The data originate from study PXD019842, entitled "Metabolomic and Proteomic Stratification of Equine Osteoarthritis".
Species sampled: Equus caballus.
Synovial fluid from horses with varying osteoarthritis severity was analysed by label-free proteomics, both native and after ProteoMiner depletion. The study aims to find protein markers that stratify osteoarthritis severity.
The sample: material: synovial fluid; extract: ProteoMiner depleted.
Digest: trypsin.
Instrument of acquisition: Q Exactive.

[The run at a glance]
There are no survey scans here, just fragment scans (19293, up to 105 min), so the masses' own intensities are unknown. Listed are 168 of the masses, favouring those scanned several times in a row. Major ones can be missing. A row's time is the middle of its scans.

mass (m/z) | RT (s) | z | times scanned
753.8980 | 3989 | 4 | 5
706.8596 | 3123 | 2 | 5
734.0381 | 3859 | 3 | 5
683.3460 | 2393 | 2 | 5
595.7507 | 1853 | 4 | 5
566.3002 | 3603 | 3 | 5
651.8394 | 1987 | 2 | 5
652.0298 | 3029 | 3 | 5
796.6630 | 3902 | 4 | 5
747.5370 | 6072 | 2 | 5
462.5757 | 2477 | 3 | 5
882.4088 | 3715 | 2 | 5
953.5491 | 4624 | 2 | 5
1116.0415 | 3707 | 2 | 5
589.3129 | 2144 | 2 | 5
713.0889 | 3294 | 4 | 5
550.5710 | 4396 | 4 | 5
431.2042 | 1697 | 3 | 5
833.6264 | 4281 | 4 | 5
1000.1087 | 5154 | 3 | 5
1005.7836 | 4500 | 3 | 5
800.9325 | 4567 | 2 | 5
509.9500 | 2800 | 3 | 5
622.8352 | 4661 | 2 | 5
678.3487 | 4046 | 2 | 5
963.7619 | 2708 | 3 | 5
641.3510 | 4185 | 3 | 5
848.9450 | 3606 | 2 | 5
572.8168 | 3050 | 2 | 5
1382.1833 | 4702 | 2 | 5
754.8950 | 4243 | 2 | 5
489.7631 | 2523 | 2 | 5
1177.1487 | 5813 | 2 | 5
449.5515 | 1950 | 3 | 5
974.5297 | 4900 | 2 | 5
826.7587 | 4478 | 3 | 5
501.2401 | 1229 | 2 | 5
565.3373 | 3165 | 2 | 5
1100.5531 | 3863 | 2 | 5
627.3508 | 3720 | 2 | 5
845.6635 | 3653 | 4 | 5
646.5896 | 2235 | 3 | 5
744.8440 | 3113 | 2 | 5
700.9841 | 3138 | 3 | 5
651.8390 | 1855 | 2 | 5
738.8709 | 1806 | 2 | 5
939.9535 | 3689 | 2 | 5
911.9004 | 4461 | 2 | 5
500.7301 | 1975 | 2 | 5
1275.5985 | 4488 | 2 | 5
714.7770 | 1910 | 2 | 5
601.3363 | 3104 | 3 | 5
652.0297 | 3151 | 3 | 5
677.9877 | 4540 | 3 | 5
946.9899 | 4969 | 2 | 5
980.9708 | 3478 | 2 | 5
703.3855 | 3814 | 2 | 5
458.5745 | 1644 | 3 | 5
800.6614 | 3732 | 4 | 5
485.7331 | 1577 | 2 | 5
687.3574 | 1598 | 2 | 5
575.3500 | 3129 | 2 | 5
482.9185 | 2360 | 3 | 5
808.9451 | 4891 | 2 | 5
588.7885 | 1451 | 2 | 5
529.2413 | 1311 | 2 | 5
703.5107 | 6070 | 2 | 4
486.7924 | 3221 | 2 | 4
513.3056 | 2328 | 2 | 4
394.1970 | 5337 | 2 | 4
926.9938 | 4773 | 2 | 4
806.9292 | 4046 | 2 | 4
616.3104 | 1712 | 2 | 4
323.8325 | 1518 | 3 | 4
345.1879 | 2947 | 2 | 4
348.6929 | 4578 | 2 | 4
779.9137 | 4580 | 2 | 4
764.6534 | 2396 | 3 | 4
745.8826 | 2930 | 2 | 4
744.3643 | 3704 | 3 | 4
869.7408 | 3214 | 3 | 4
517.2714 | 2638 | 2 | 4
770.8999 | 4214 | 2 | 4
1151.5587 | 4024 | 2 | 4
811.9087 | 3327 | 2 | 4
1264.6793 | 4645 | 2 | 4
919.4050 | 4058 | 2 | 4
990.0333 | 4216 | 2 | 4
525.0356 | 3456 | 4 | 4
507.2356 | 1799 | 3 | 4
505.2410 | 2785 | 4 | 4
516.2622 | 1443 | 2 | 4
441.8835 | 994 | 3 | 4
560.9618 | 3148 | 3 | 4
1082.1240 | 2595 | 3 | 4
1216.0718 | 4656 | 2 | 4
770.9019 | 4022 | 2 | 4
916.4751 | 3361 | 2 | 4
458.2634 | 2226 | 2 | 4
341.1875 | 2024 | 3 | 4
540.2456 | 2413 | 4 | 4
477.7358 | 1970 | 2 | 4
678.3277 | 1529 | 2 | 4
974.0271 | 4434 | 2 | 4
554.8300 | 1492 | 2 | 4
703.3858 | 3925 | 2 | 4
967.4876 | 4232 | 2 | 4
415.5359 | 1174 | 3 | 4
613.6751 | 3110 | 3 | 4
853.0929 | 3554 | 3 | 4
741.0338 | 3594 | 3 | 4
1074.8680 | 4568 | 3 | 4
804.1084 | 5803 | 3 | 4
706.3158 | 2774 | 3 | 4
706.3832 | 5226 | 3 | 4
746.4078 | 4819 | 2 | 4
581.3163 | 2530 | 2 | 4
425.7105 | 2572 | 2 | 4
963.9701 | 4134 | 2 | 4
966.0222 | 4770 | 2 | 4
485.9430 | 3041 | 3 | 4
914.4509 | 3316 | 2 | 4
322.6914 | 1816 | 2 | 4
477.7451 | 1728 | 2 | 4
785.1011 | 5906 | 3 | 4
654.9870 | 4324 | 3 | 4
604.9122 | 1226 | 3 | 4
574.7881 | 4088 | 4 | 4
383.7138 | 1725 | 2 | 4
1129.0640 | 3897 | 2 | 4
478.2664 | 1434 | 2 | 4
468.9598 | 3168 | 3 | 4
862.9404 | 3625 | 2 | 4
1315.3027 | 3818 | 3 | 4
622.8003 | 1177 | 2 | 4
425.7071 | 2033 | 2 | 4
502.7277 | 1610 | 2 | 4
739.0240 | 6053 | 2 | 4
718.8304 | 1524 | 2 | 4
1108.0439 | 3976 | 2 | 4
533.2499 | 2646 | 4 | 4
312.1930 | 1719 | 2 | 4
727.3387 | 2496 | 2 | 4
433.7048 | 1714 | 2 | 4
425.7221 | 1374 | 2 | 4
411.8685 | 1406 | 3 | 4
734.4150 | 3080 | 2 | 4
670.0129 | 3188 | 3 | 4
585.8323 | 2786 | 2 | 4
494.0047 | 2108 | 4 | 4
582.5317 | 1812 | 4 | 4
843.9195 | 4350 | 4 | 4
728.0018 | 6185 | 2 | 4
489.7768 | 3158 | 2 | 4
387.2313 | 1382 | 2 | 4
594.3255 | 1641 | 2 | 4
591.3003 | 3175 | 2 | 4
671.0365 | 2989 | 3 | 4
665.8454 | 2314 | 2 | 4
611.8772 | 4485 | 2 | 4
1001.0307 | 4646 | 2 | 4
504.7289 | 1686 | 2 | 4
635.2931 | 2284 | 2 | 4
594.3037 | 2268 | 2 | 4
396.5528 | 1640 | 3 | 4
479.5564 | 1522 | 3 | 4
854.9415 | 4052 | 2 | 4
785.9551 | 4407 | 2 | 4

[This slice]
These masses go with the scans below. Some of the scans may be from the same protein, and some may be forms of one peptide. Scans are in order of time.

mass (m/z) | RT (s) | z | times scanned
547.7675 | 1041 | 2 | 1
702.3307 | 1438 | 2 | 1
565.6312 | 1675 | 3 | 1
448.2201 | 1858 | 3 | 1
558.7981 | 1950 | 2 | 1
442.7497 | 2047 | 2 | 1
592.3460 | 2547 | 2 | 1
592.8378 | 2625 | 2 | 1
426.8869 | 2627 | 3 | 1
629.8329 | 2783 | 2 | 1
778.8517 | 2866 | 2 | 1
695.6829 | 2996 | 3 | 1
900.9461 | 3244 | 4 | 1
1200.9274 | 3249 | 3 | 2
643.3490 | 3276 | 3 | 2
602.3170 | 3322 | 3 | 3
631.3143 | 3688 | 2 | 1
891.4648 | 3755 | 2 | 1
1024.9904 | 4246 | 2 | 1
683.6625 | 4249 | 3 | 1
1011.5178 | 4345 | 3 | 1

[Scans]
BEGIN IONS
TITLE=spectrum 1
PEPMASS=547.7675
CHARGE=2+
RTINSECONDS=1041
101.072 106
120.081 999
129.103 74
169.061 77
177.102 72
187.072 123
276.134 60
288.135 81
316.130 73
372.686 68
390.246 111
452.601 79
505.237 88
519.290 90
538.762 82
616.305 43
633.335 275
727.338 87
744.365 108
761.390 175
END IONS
Top hit: EGFQNESRK (near certain)
From: Guanylate binding protein 1 (GBP1, F7D8W6)
Fragment assignments: 120.08 [immonium F] | 633.34 [y(5)] | 761.39 [y(6)] | 187.07 [b(2)] | 390.25 [y(3)] | 744.37 [y(6)-NH3] | 101.07 [immonium Q] | 519.29 [y(4)] | 538.76 [precursor-H2O 2+] | 169.06 [b(2)-H2O] | 129.10 [y(1)-H2O] | 316.13 [b(3)-H2O] | 372.69 [y(6)-NH3 2+] | 276.13 [int. FQ] | 616.31 [y(5)-NH3]

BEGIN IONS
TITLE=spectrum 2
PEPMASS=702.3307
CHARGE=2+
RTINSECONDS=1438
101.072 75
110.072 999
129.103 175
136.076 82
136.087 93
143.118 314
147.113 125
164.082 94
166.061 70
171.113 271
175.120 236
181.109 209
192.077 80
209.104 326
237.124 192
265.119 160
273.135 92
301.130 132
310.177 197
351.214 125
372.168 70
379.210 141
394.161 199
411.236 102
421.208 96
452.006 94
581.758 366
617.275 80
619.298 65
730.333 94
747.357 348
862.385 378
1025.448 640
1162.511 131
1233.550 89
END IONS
Top hit: AVAHYDQQMGQR (near certain)
From: Guanylate binding protein 1 (GBP1, F7D8W6)
Fragment assignments: 110.07 [immonium H] | 1025.45 [y(8)] | 862.39 [y(7)] | 581.76 [y(9) 2+] | 747.36 [y(6)] | 209.10 [int. AH] | 143.12 [a(2)] | 171.11 [b(2)] | 175.12 [y(1)] | 181.11 [int. AH-CO] | 379.21 [b(4)] | 301.13 [int. HY] | 1162.51 [y(9)] | 351.21 [a(4)] | 730.33 [y(6)-NH3] | 273.14 [int. HY-CO] | 1233.55 [y(10)] | 136.08 [immonium Y] | 617.28 [y(10) 2+] | 101.07 [immonium Q] | 372.17 [int. AHY] | 619.30 [y(5)]

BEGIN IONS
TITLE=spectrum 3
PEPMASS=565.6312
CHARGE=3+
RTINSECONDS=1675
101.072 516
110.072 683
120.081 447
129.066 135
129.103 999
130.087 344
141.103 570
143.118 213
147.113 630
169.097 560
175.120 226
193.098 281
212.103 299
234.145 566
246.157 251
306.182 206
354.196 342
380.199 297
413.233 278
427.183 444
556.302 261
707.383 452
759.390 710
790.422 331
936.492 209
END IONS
Top hit: PAVRGPETQPAEEVSK (very likely)
From: Protein 4.1 (EPB41L2, A0A3Q2LMX0)
Fragment assignments: 129.10 [y(1)-H2O] | 759.39 [y(7)] | 147.11 [y(1)] | 141.10 [a(2)] | 234.15 [y(2)] | 169.10 [b(2)] | 101.07 [immonium Q] | 707.38 [b(7)] | 427.18 [int. PAEE] | 130.09 [y(1)-NH3] | 354.20 [b(7) 2+] | 790.42 [b(8)-H2O] | 380.20 [y(7) 2+] | 936.49 [b(9)]

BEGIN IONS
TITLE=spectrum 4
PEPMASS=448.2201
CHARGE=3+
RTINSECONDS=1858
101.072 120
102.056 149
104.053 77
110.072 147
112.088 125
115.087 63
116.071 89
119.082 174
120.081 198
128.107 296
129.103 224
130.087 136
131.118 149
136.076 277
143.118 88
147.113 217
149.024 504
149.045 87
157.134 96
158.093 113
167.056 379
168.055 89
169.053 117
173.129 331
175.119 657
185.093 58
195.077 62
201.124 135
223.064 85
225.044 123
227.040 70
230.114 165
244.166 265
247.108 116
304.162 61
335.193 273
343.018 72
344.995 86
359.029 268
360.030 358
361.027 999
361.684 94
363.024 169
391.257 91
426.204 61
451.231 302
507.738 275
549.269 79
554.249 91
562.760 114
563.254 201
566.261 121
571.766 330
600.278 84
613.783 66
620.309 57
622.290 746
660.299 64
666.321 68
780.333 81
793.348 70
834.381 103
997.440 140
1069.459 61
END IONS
Top hit: VTQYERDFER (near certain)
From: Sorting nexin-1 (SNX1, A0A5F5PGU1)
Fragment assignments: 622.29 [y(9) 2+] | 175.12 [y(1)] | 173.13 [a(2)] | 571.77 [y(8) 2+] | 451.23 [y(3)] | 136.08 [immonium Y] | 507.74 [y(7) 2+] | 563.25 [y(8)-NH3 2+] | 120.08 [immonium F] | 102.06 [immonium E] | 997.44 [y(7)-NH3] | 201.12 [b(2)] | 112.09 [immonium R-NH3] | 566.26 [y(4)] | 101.07 [immonium Q] | 562.76 [y(8)-H2O 2+] | 158.09 [y(1)-NH3] | 834.38 [y(6)-NH3] | 361.68 [y(5) 2+] | 613.78 [y(9)-NH3 2+] | 304.16 [y(2)] | 426.20 [y(6) 2+]

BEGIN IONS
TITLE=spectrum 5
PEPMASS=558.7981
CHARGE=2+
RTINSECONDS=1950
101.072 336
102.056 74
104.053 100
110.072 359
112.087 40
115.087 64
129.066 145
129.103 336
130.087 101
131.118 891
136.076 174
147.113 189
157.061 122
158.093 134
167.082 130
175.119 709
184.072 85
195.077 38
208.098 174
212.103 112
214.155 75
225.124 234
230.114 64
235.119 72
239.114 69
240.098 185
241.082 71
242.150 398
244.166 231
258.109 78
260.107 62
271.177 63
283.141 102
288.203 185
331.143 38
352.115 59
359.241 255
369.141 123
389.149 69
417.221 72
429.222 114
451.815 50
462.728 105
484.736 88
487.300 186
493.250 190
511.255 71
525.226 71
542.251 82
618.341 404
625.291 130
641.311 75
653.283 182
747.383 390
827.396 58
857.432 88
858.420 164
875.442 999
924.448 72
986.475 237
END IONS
Top hit: LQQEMQAIR (near certain)
From: Guanylate binding protein 1 (GBP1, F7D8W6)
Fragment assignments: 875.44 [y(7)] | 175.12 [y(1)] | 618.34 [y(5)] | 242.15 [b(2)] | 747.38 [y(6)] | 101.07 [immonium Q] | 359.24 [y(3)] | 986.48 [y(8)-NH3] | 225.12 [b(2)-NH3] | 493.25 [y(8)-H2O 2+] | 487.30 [y(4)] | 240.10 [int. QE-H2O] | 288.20 [y(2)] | 858.42 [y(7)-NH3] | 158.09 [y(1)-NH3] | 429.22 [y(7)-H2O 2+] | 104.05 [immonium M] | 857.43 [y(7)-H2O] | 258.11 [int. QE] | 214.16 [a(2)] | 102.06 [immonium E] | 389.15 [int. QEM] | 230.11 [int. QE-CO] | 271.18 [y(2)-NH3] | 260.11 [int. MQ] | 112.09 [immonium R-NH3] | 331.14 [int. MQA]

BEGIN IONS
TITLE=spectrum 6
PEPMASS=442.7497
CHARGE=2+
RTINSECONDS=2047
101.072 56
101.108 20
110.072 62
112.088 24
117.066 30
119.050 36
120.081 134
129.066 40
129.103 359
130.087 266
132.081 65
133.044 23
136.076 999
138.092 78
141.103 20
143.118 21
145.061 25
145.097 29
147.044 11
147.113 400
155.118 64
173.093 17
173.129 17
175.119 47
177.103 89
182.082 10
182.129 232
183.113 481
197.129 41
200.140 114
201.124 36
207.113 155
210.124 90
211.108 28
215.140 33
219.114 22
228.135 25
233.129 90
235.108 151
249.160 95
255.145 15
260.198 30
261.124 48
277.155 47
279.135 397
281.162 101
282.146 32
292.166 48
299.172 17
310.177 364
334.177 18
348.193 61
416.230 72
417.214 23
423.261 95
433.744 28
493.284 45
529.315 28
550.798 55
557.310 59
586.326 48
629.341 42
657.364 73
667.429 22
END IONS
Top hit: QVAYIYK (near certain)
From: Adenylyl cyclase-associated protein (A0A9L0R5P4)
Fragment assignments: 136.08 [immonium Y] | 147.11 [y(1)] | 310.18 [y(2)] | 129.10 [y(1)-H2O] | 130.09 [y(1)-NH3] | 207.11 [int. AY-CO] | 235.11 [int. AY] | 200.14 [a(2)] | 281.16 [b(3)-H2O] | 249.16 [int. YI-CO] | 423.26 [y(3)] | 210.12 [b(2)-H2O] | 657.36 [y(5)] | 348.19 [int. AYI] | 557.31 [b(5)-H2O] | 101.07 [a(1)] | 292.17 [y(2)-H2O] | 586.33 [y(4)] | 277.16 [int. YI] | 282.15 [b(3)-NH3] | 433.74 [precursor-H2O 2+] | 211.11 [b(2)-NH3] | 228.14 [b(2)] | 101.11 [immonium K] | 334.18 [int. VAY] | 299.17 [b(3)]

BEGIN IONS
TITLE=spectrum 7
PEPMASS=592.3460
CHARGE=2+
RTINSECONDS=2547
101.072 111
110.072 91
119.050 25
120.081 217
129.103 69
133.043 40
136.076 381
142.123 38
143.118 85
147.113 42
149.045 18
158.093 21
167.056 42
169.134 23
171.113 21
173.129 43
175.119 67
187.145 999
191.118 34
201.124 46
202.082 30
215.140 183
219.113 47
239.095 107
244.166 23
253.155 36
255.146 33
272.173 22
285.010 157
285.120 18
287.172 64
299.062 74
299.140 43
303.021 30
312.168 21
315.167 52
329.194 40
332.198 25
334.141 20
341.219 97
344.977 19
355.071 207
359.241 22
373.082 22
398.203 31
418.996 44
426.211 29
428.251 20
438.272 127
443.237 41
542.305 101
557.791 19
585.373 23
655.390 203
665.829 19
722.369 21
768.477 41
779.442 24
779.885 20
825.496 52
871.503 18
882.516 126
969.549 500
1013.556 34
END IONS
Top hit: TLSGGIIVNGPR (near certain)
From: Guanylate binding protein 1 (GBP1, F7D8W6)
Fragment assignments: 187.15 [a(2)] | 969.55 [y(10)] | 655.39 [y(6)] | 215.14 [b(2)] | 882.52 [y(9)] | 542.31 [y(5)] | 341.22 [int. GGII] | 143.12 [int. GI-CO] | 175.12 [y(1)] | 315.17 [int. LSGG] | 825.50 [y(8)] | 201.12 [int. LS] | 173.13 [int. LS-CO] | 443.24 [y(4)] | 768.48 [y(7)] | 329.19 [y(3)] | 255.15 [y(2)-NH3] | 398.20 [b(5)-H2O] | 202.08 [int. SGG] | 426.21 [y(4)-NH3] | 272.17 [y(2)] | 312.17 [y(3)-NH3] | 171.11 [int. GI] | 158.09 [y(1)-NH3]

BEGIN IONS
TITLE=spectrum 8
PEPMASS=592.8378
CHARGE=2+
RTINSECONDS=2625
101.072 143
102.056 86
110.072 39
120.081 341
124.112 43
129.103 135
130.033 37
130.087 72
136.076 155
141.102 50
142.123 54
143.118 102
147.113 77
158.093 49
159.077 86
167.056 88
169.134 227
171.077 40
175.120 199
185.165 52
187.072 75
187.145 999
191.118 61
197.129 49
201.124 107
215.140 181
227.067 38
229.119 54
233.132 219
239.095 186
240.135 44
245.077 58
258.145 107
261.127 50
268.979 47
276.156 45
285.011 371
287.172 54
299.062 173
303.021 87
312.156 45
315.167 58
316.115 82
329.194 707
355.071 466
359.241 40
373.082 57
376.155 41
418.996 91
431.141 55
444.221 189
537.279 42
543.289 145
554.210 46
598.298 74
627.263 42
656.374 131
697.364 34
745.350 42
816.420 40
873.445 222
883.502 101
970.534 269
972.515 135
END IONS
Compared with scan 7, the neutral mass is about 0.98 Da heavier. Recurring here: scan 7's b(2), y(1) and y(3). Shifted by that mass: that scan's y(4) to 444.22, y(5) to 543.29, y(6) to 656.37, y(9) to 883.50, y(10) to 970.53.
Top hit: TLSGGIIVN(deam)GPR (near certain)
From: Guanylate binding protein 1 (GBP1, F7D8W6)
Fragment assignments: 187.15 [a(2)] | 329.19 [y(3)] | 970.53 [y(10)] | 175.12 [y(1)] | 444.22 [y(4)] | 215.14 [b(2)] | 543.29 [y(5)] | 656.37 [y(6)] | 258.15 [int. LSG] | 883.50 [y(9)] | 315.17 [int. LSGG] | 158.09 [y(1)-NH3] | 197.13 [b(2)-H2O] | 240.14 [int. LSG-H2O]

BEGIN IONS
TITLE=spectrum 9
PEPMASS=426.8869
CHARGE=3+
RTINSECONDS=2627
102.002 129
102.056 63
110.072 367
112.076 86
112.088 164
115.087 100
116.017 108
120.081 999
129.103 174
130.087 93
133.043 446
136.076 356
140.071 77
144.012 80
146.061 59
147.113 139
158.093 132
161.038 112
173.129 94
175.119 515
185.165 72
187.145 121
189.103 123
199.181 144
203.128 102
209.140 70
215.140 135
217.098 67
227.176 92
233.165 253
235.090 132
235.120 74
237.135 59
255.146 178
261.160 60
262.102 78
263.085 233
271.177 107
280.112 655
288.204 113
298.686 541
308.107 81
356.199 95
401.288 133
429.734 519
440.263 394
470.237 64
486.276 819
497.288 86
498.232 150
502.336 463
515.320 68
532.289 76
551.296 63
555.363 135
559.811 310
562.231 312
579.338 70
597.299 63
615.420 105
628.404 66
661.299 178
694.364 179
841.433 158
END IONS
Top hit: C(cam)FIFDRPAPR (near certain)
From: Guanylate binding protein 1 (GBP1, F7D8W6)
Fragment assignments: 120.08 [immonium F] | 486.28 [y(8) 2+] | 280.11 [a(2)] | 298.69 [y(5) 2+] | 429.73 [y(7) 2+] | 175.12 [y(1)] | 133.04 [a(1)] | 440.26 [y(4)] | 559.81 [y(9) 2+] | 233.17 [int. FI-CO] | 694.36 [y(6)-NH3] | 255.15 [y(2)-NH3] | 112.09 [immonium R-NH3] | 841.43 [y(7)-NH3] | 158.09 [y(1)-NH3] | 356.20 [y(6) 2+] | 308.11 [b(2)] | 532.29 [int. IFDR] | 579.34 [y(5)-NH3] | 551.30 [y(9)-NH3 2+] | 261.16 [int. FI]

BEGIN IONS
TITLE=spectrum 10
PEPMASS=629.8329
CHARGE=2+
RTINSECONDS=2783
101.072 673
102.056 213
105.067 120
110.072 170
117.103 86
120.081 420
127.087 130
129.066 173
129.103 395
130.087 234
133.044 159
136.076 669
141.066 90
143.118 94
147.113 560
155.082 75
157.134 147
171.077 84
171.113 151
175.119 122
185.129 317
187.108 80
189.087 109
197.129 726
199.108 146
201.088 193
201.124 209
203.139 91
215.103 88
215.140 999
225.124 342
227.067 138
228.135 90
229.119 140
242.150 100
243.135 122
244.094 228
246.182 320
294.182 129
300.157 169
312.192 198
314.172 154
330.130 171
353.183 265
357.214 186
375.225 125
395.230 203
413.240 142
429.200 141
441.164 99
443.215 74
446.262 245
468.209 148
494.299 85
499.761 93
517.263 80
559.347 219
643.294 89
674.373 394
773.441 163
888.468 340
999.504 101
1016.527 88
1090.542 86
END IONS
Top hit: ELQDVDLAEVK (near certain)
From: N-myc downstream regulated 1 (NDRG1, A0A9L0S6M1)
Fragment assignments: 215.14 [a(2)] | 101.07 [immonium Q] | 147.11 [y(1)] | 129.10 [y(1)-H2O] | 674.37 [y(6)] | 225.12 [b(2)-H2O] | 888.47 [y(8)] | 246.18 [y(2)] | 353.18 [b(3)-H2O] | 446.26 [y(4)] | 130.09 [y(1)-NH3] | 559.35 [y(5)] | 102.06 [a(1)] | 357.21 [y(3)-H2O] | 330.13 [int. DVD] | 300.16 [int. DLA] | 773.44 [y(7)] | 314.17 [int. LAE] | 468.21 [b(4)-H2O] | 413.24 [int. LAEV] | 429.20 [int. DLAE] | 375.23 [y(3)] | 243.14 [b(2)] | 999.50 [y(9)-NH3] | 499.76 [y(9)-H2O 2+] | 1016.53 [y(9)] | 443.22 [int. DVDL]

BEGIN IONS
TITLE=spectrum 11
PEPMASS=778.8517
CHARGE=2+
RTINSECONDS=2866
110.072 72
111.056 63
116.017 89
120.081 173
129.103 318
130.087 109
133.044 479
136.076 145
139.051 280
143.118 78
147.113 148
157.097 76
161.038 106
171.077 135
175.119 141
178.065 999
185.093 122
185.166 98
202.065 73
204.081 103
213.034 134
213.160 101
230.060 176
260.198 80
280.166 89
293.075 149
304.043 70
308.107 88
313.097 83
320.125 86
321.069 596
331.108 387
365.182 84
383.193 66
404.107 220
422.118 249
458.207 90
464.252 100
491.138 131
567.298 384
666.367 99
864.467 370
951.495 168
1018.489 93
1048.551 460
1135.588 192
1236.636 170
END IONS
Top hit: C(cam)C(cam)TSPSPTVC(cam)FLK (near certain)
From: Vitamin D-binding protein (GC, F6T0P6)
Fragment assignments: 321.07 [b(2)] | 133.04 [a(1)] | 1048.55 [y(9)] | 567.30 [y(4)] | 864.47 [y(7)] | 129.10 [y(1)-H2O] | 422.12 [b(3)] | 404.11 [b(3)-H2O] | 1135.59 [y(10)] | 120.08 [immonium F] | 1236.64 [y(11)] | 951.50 [y(8)] | 293.08 [a(2)] | 147.11 [y(1)] | 491.14 [b(4)-H2O] | 185.09 [int. SP] | 130.09 [y(1)-NH3] | 666.37 [y(5)] | 458.21 [int. PTVC(cam)] | 308.11 [int. C(cam)F] | 260.20 [y(2)] | 157.10 [int. SP-CO] | 383.19 [int. PSPT]

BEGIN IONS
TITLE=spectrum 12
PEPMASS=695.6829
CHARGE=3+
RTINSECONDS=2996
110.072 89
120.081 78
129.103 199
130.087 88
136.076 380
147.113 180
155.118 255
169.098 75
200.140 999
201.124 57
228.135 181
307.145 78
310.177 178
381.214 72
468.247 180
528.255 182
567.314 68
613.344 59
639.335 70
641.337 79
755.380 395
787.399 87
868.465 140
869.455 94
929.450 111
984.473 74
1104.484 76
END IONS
Top hit: (cam)-GIAGRQDILDDSGYVSAYK (likely)
From: Tubulin polymerization-promoting protein family member 3 (TPPP3, A0A9L0T629), if the peptide is right
Fragment assignments: 200.14 [a(2)] | 755.38 [b(7)] | 136.08 [immonium Y] | 129.10 [y(1)-H2O] | 228.14 [b(2)] | 468.25 [y(4)] | 147.11 [y(1)] | 310.18 [y(2)] | 868.47 [b(8)] | 929.45 [y(17) 2+] | 130.09 [y(1)-NH3] | 787.40 [y(7)] | 1104.48 [y(10)] | 381.21 [y(3)] | 567.31 [y(5)]

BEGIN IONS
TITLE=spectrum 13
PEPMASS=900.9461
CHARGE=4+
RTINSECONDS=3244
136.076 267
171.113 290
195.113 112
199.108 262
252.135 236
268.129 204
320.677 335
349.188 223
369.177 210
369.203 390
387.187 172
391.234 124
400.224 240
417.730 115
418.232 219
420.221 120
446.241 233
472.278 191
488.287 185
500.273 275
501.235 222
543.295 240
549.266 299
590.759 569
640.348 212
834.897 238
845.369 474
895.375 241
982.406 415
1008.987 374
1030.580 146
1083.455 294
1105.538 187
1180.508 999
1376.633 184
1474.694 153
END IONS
Top hit: ELSGLPSGPSAGSGPPPPPPGPPPPPVPTSSGSDESASR (very likely)
From: Adenylyl cyclase-associated protein (A0A9L0R5P4)
Fragment assignments: 1180.51 [y(12)] | 590.76 [y(12) 2+] | 982.41 [y(10)] | 549.27 [y(5)] | 1083.46 [y(11)] | 171.11 [int. GL] | 500.27 [b(5)] | 199.11 [int. PT] | 895.38 [y(9)] | 543.30 [int. PPPPPG] | 252.14 [int. GPP] | 446.24 [int. PPPPG] | 349.19 [int. GPPP] | 369.18 [b(4)-H2O] | 472.28 [a(5)] | 1105.54 [y(23) 2+] | 488.29 [int. PPPPV] | 1376.63 [y(14)] | 387.19 [b(4)] | 391.23 [int. PPPV] | 420.22 [y(4)] | 195.11 [int. PP]

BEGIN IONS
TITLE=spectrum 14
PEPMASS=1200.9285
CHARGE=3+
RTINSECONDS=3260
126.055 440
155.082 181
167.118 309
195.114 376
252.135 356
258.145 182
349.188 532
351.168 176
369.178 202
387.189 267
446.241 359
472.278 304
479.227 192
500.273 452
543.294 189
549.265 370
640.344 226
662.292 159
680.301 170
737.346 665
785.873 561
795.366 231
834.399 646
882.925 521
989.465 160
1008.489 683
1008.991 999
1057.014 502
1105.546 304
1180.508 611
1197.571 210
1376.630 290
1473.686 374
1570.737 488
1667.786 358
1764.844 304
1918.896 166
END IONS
The same neutral mass as scan 13, in a different charge state and at about the same time. The peaks in common include that scan's b(4), b(5), y(5), y(12), y(14) and y(23) 2+.
Top hit: ELSGLPSGPSAGSGPPPPPPGPPPPPVPTSSGSDESASR (very likely)
From: Adenylyl cyclase-associated protein (A0A9L0R5P4)
Fragment assignments: 1008.99 [y(21) 2+ isotope] | 1008.49 [y(21) 2+] | 737.35 [y(15) 2+] | 834.40 [y(17) 2+] | 1180.51 [y(12)] | 785.87 [y(16) 2+] | 349.19 [int. GPPP] | 882.93 [y(18) 2+] | 1057.01 [y(22) 2+] | 1570.74 [y(16)] | 500.27 [b(5)] | 195.11 [int. PP] | 1473.69 [y(15)] | 549.27 [y(5)] | 446.24 [int. PPPPG] | 1667.79 [y(17)] | 252.14 [int. GPP] | 167.12 [int. PP-CO] | 1105.55 [y(23) 2+] | 1764.84 [y(18)] | 472.28 [a(5)] | 1376.63 [y(14)] | 387.19 [b(4)] | 1197.57 [b(14)] | 369.18 [b(4)-H2O] | 543.29 [int. PPPPPG] | 258.15 [int. LSG] | 155.08 [int. GP] | 680.30 [y(14)-NH3 2+]

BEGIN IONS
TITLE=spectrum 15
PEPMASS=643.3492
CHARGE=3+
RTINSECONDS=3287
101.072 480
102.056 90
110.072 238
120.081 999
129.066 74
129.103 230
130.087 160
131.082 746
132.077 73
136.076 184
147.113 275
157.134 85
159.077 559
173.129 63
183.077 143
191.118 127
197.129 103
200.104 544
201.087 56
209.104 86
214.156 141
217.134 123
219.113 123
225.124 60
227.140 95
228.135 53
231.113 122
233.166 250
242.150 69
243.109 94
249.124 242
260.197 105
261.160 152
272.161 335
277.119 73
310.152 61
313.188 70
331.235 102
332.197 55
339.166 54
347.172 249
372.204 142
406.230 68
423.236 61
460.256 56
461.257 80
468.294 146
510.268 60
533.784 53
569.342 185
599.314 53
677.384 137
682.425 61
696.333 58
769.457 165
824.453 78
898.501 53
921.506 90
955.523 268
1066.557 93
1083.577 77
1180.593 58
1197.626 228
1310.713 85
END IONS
Top hit: SALFAQINQGESITHALK (near certain)
From: Adenylyl cyclase-associated protein (A0A9L0R5P4)
Fragment assignments: 120.08 [immonium F] | 131.08 [a(2)] | 159.08 [b(2)] | 200.10 [int. AQ] | 101.07 [immonium Q] | 272.16 [b(3)] | 147.11 [y(1)] | 955.52 [y(9)] | 233.17 [int. LF-CO] | 347.17 [int. FAQ] | 110.07 [immonium H] | 129.10 [y(1)-H2O] | 1197.63 [y(11)] | 569.34 [y(5)] | 769.46 [y(7)] | 130.09 [y(1)-NH3] | 261.16 [int. LF] | 468.29 [y(4)] | 214.16 [int. QI-CO] | 191.12 [int. FA-CO] | 219.11 [int. FA] | 260.20 [y(2)] | 331.24 [y(3)] | 243.11 [int. NQ] | 1066.56 [y(10)-NH3] | 102.06 [immonium E] | 209.10 [int. HA] | 1310.71 [y(12)] | 1083.58 [y(10)] | 313.19 [int. AQI] | 242.15 [int. QI] | 310.15 [int. THA] | 682.43 [y(6)] | 423.24 [int. ITHA] | 1180.59 [y(11)-NH3] | 460.26 [int. LFAQ] | 332.20 [int. ALF] | 898.50 [y(8)] | 228.14 [int. IN] | 533.78 [y(10)-NH3 2+] | 599.31 [y(11) 2+]

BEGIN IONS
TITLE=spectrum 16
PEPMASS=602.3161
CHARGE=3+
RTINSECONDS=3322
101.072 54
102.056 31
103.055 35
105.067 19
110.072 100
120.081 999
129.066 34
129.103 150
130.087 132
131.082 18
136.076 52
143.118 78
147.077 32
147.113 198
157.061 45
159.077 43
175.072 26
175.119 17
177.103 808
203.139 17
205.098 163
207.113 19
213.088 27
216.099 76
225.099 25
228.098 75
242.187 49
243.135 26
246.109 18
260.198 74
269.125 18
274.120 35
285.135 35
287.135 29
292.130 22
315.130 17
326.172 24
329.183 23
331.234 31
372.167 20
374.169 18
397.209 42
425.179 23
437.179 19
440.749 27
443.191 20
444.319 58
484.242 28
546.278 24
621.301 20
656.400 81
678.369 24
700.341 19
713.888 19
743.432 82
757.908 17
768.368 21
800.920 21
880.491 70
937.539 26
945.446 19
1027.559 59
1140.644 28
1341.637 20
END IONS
Top hit: GFSSASQIFHSPDLAIK (near certain)
From: Serpin family G member 1 (SERPING1, F7CZW9)
Fragment assignments: 120.08 [immonium F] | 177.10 [a(2)] | 147.11 [y(1)] | 205.10 [b(2)] | 129.10 [y(1)-H2O] | 130.09 [y(1)-NH3] | 110.07 [immonium H] | 743.43 [y(7)] | 656.40 [y(6)] | 216.10 [int. SQ] | 228.10 [int. SSA-H2O] | 260.20 [y(2)] | 880.49 [y(8)] | 1027.56 [y(9)] | 444.32 [y(4)] | 101.07 [immonium Q] | 242.19 [y(2)-H2O] | 157.06 [int. SS-H2O] | 159.08 [int. SA] | 397.21 [int. PDLA] | 285.14 [int. FH] | 274.12 [b(3)-H2O] | 147.08 [int. SS-CO] | 331.23 [y(3)] | 287.14 [int. ASQ] | 1140.64 [y(10)] | 213.09 [int. PD] | 440.75 [y(8) 2+] | 175.07 [int. SS] | 225.10 [int. HS] | 678.37 [y(12) 2+] | 326.17 [int. PDL] | 329.18 [int. SQI] | 292.13 [b(3)] | 800.92 [y(15) 2+] | 372.17 [int. FHS] | 437.18 [int. HSPD] | 713.89 [y(13) 2+] | 374.17 [int. SASQ] | 269.13 [int. ASQ-H2O] | 131.08 [int. SA-CO] | 246.11 [int. SSA]

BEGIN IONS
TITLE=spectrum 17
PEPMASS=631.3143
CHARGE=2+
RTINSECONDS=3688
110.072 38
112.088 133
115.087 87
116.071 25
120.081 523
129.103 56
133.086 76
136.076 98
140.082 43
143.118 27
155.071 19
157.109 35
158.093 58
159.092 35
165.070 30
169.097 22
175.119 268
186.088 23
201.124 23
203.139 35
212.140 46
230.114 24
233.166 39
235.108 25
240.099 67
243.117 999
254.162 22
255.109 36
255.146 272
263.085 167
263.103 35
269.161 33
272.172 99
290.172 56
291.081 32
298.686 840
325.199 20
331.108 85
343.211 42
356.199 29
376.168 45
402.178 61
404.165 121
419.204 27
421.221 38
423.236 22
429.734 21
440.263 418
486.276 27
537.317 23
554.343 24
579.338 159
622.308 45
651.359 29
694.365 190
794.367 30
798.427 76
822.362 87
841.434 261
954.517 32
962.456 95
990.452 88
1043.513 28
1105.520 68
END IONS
Compared with scan 9, this peptide measures about 17.02 Da lighter. The peaks in common include scan 9's y(1), y(4), y(5) 2+, y(6) 2+, y(7) 2+ and y(8) 2+. Moved by the same mass: scan 9's b(2) to 291.08.
Top hit: C(pyrocam)FIFDRPAPR (likely)
From: Guanylate binding protein 1 (GBP1, F7D8W6), if the peptide is right
Fragment assignments: 298.69 [y(5) 2+] | 120.08 [immonium F] | 440.26 [y(4)] | 255.15 [y(2)-NH3] | 175.12 [y(1)] | 841.43 [y(7)-NH3] | 694.37 [y(6)-NH3] | 263.09 [a(2)] | 579.34 [y(5)-NH3] | 112.09 [immonium R-NH3] | 404.17 [b(3)] | 272.17 [y(2)] | 962.46 [a(8)] | 990.45 [b(8)] | 822.36 [b(6)] | 158.09 [y(1)-NH3] | 290.17 [y(5)-NH3 2+] | 376.17 [a(3)] | 622.31 [precursor-H2O 2+] | 343.21 [y(3)] | 421.22 [y(7)-NH3 2+] | 157.11 [y(1)-H2O] | 263.10 [int. FD] | 954.52 [y(8)-NH3] | 291.08 [b(2)] | 794.37 [a(6)] | 356.20 [y(6) 2+] | 419.20 [int. FDR] | 486.28 [y(8) 2+] | 235.11 [int. FD-CO] | 423.24 [y(4)-NH3] | 169.10 [int. PA] | 254.16 [y(2)-H2O] | 429.73 [y(7) 2+] | 325.20 [y(3)-H2O]

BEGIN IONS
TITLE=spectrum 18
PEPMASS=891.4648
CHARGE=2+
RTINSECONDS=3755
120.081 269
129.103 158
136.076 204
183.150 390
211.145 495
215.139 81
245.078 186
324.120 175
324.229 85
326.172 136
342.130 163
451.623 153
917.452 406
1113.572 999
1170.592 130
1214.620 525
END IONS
Top hit: EDPLLTPVPASENPFR (very likely)
From: Guanine nucleotide-binding protein subunit gamma (GNG2, A0A5F5PUL5)
Fragment assignments: 1113.57 [y(10)] | 1214.62 [y(11)] | 211.15 [int. PL] | 917.45 [y(8)] | 183.15 [int. PL-CO] | 120.08 [immonium F] | 245.08 [b(2)] | 324.12 [b(3)-H2O] | 342.13 [b(3)] | 326.17 [int. DPL] | 324.23 [int. PLL] | 215.14 [int. LT]

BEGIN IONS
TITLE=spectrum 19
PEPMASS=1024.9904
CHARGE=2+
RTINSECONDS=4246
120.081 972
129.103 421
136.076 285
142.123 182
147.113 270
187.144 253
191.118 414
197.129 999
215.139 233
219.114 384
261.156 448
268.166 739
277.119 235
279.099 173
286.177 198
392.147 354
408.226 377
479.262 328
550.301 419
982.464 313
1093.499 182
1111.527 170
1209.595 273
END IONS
Top hit: ITAFEDYVQSMDVAAFNK (near certain)
From: Eukaryotic translation elongation factor 1 beta 2 (EEF1B2, F6X756)
Fragment assignments: 197.13 [b(2)-H2O] | 120.08 [immonium F] | 268.17 [b(3)-H2O] | 261.16 [y(2)] | 129.10 [y(1)-H2O] | 550.30 [y(5)] | 191.12 [int. AF-CO] | 219.11 [int. AF] | 408.23 [y(3)] | 392.15 [int. FED] | 479.26 [y(4)] | 982.46 [y(9)] | 136.08 [immonium Y] | 1209.60 [y(11)] | 147.11 [y(1)] | 187.14 [a(2)] | 277.12 [int. FE] | 215.14 [b(2)] | 286.18 [b(3)] | 1093.50 [y(10)-NH3] | 279.10 [int. DY]

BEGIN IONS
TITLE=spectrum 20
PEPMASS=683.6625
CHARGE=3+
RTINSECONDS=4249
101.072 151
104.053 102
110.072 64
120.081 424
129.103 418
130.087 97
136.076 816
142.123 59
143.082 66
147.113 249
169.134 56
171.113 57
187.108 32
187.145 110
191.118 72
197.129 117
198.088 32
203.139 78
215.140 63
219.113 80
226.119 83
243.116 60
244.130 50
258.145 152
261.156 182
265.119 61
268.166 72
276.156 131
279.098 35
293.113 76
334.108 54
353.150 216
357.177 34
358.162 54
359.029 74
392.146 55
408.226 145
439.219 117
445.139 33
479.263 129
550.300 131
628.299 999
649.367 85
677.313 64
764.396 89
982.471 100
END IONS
The same neutral mass as scan 19, in a different charge state and at about the same time. Shared peaks include that scan's b(2), y(1), y(2), y(3), y(4), y(5) and y(9).
Top hit: ITAFEDYVQSMDVAAFNK (near certain)
From: Eukaryotic translation elongation factor 1 beta 2 (EEF1B2, F6X756)
Fragment assignments: 136.08 [immonium Y] | 120.08 [immonium F] | 129.10 [y(1)-H2O] | 147.11 [y(1)] | 261.16 [y(2)] | 101.07 [immonium Q] | 408.23 [y(3)] | 550.30 [y(5)] | 479.26 [y(4)] | 197.13 [b(2)-H2O] | 439.22 [y(8)-H2O 2+] | 187.15 [a(2)] | 104.05 [immonium M] | 982.47 [y(9)] | 130.09 [y(1)-NH3] | 764.40 [y(7)] | 649.37 [y(6)] | 219.11 [int. AF] | 268.17 [b(3)-H2O] | 191.12 [int. AF-CO] | 143.08 [int. AA] | 677.31 [b(6)] | 215.14 [b(2)] | 171.11 [int. VA] | 392.15 [int. FED] | 334.11 [int. SMD] | 244.13 [y(2)-NH3] | 279.10 [int. DY] | 357.18 [int. DVAA]

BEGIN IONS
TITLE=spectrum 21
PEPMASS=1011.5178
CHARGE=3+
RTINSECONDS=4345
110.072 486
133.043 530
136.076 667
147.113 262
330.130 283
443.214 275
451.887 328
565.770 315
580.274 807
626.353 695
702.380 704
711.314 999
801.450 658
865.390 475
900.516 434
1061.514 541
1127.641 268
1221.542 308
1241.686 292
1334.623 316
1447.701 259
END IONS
Top hit: (ac)-ASEIHMPGPVC(cam)LIENTNGGLVVNQEALK (near certain)
From: Guanylate binding protein 1 (GBP1, F7D8W6)
Fragment assignments: 711.31 [b(6)] | 580.27 [b(5)] | 702.38 [y(6)] | 801.45 [y(7)] | 1061.51 [b(10)] | 133.04 [immonium C(cam)] | 110.07 [immonium H] | 865.39 [b(8)] | 900.52 [y(8)] | 1334.62 [b(12)] | 1221.54 [b(11)] | 1241.69 [y(12)] | 330.13 [b(3)] | 443.21 [b(4)] | 1127.64 [y(11)] | 147.11 [y(1)] | 1447.70 [b(13)]

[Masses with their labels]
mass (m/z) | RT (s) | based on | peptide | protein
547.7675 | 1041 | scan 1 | EGFQNESRK | GBP1
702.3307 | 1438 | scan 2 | AVAHYDQQMGQR | GBP1
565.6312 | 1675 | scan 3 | PAVRGPETQPAEEVSK | EPB41L2
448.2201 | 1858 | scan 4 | VTQYERDFER | SNX1
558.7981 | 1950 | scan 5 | LQQEMQAIR | GBP1
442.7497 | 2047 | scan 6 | QVAYIYK | Adenylyl cyclase-associated protein (A0A9L0R5P4)
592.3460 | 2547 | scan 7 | TLSGGIIVNGPR | GBP1
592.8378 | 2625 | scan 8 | TLSGGIIVN(deam)GPR | GBP1
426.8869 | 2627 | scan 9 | C(cam)FIFDRPAPR | GBP1
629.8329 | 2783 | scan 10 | ELQDVDLAEVK | NDRG1
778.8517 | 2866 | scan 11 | C(cam)C(cam)TSPSPTVC(cam)FLK | Vitamin D-binding protein (F6T0P6)
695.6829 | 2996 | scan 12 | (cam)-GIAGRQDILDDSGYVSAYK (uncertain) | TPPP3, if the peptide is right
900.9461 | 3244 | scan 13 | ELSGLPSGPSAGSGPPPPPPGPPPPPVPTSSGSDESASR | Adenylyl cyclase-associated protein (A0A9L0R5P4)
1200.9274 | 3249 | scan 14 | ELSGLPSGPSAGSGPPPPPPGPPPPPVPTSSGSDESASR | Adenylyl cyclase-associated protein (A0A9L0R5P4)
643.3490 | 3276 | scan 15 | SALFAQINQGESITHALK | Adenylyl cyclase-associated protein (A0A9L0R5P4)
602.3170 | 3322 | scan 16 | GFSSASQIFHSPDLAIK | SERPING1
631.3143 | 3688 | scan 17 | C(pyrocam)FIFDRPAPR (uncertain) | GBP1, if the peptide is right
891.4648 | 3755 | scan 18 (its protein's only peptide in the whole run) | EDPLLTPVPASENPFR | GNG2 (rests on one peptide)
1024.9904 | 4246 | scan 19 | ITAFEDYVQSMDVAAFNK | EEF1B2
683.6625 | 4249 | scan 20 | ITAFEDYVQSMDVAAFNK | EEF1B2
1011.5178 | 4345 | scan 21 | (ac)-ASEIHMPGPVC(cam)LIENTNGGLVVNQEALK | GBP1

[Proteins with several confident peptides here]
- Scans 1, 2, 5, 7, 8, 9 and 21: 6 peptides of Guanylate binding protein 1 (GBP1, F7D8W6). These scans cover residues 2-29, 233-242, 279-290, 329-340 and 561-578 of its 594 residues. Scan 17 may belong here too.
- Scans 6, 13, 14 and 15: 3 peptides of Adenylyl cyclase-associated protein (A0A9L0R5P4). These scans cover residues 233-289 and 366-372 of its 492 residues.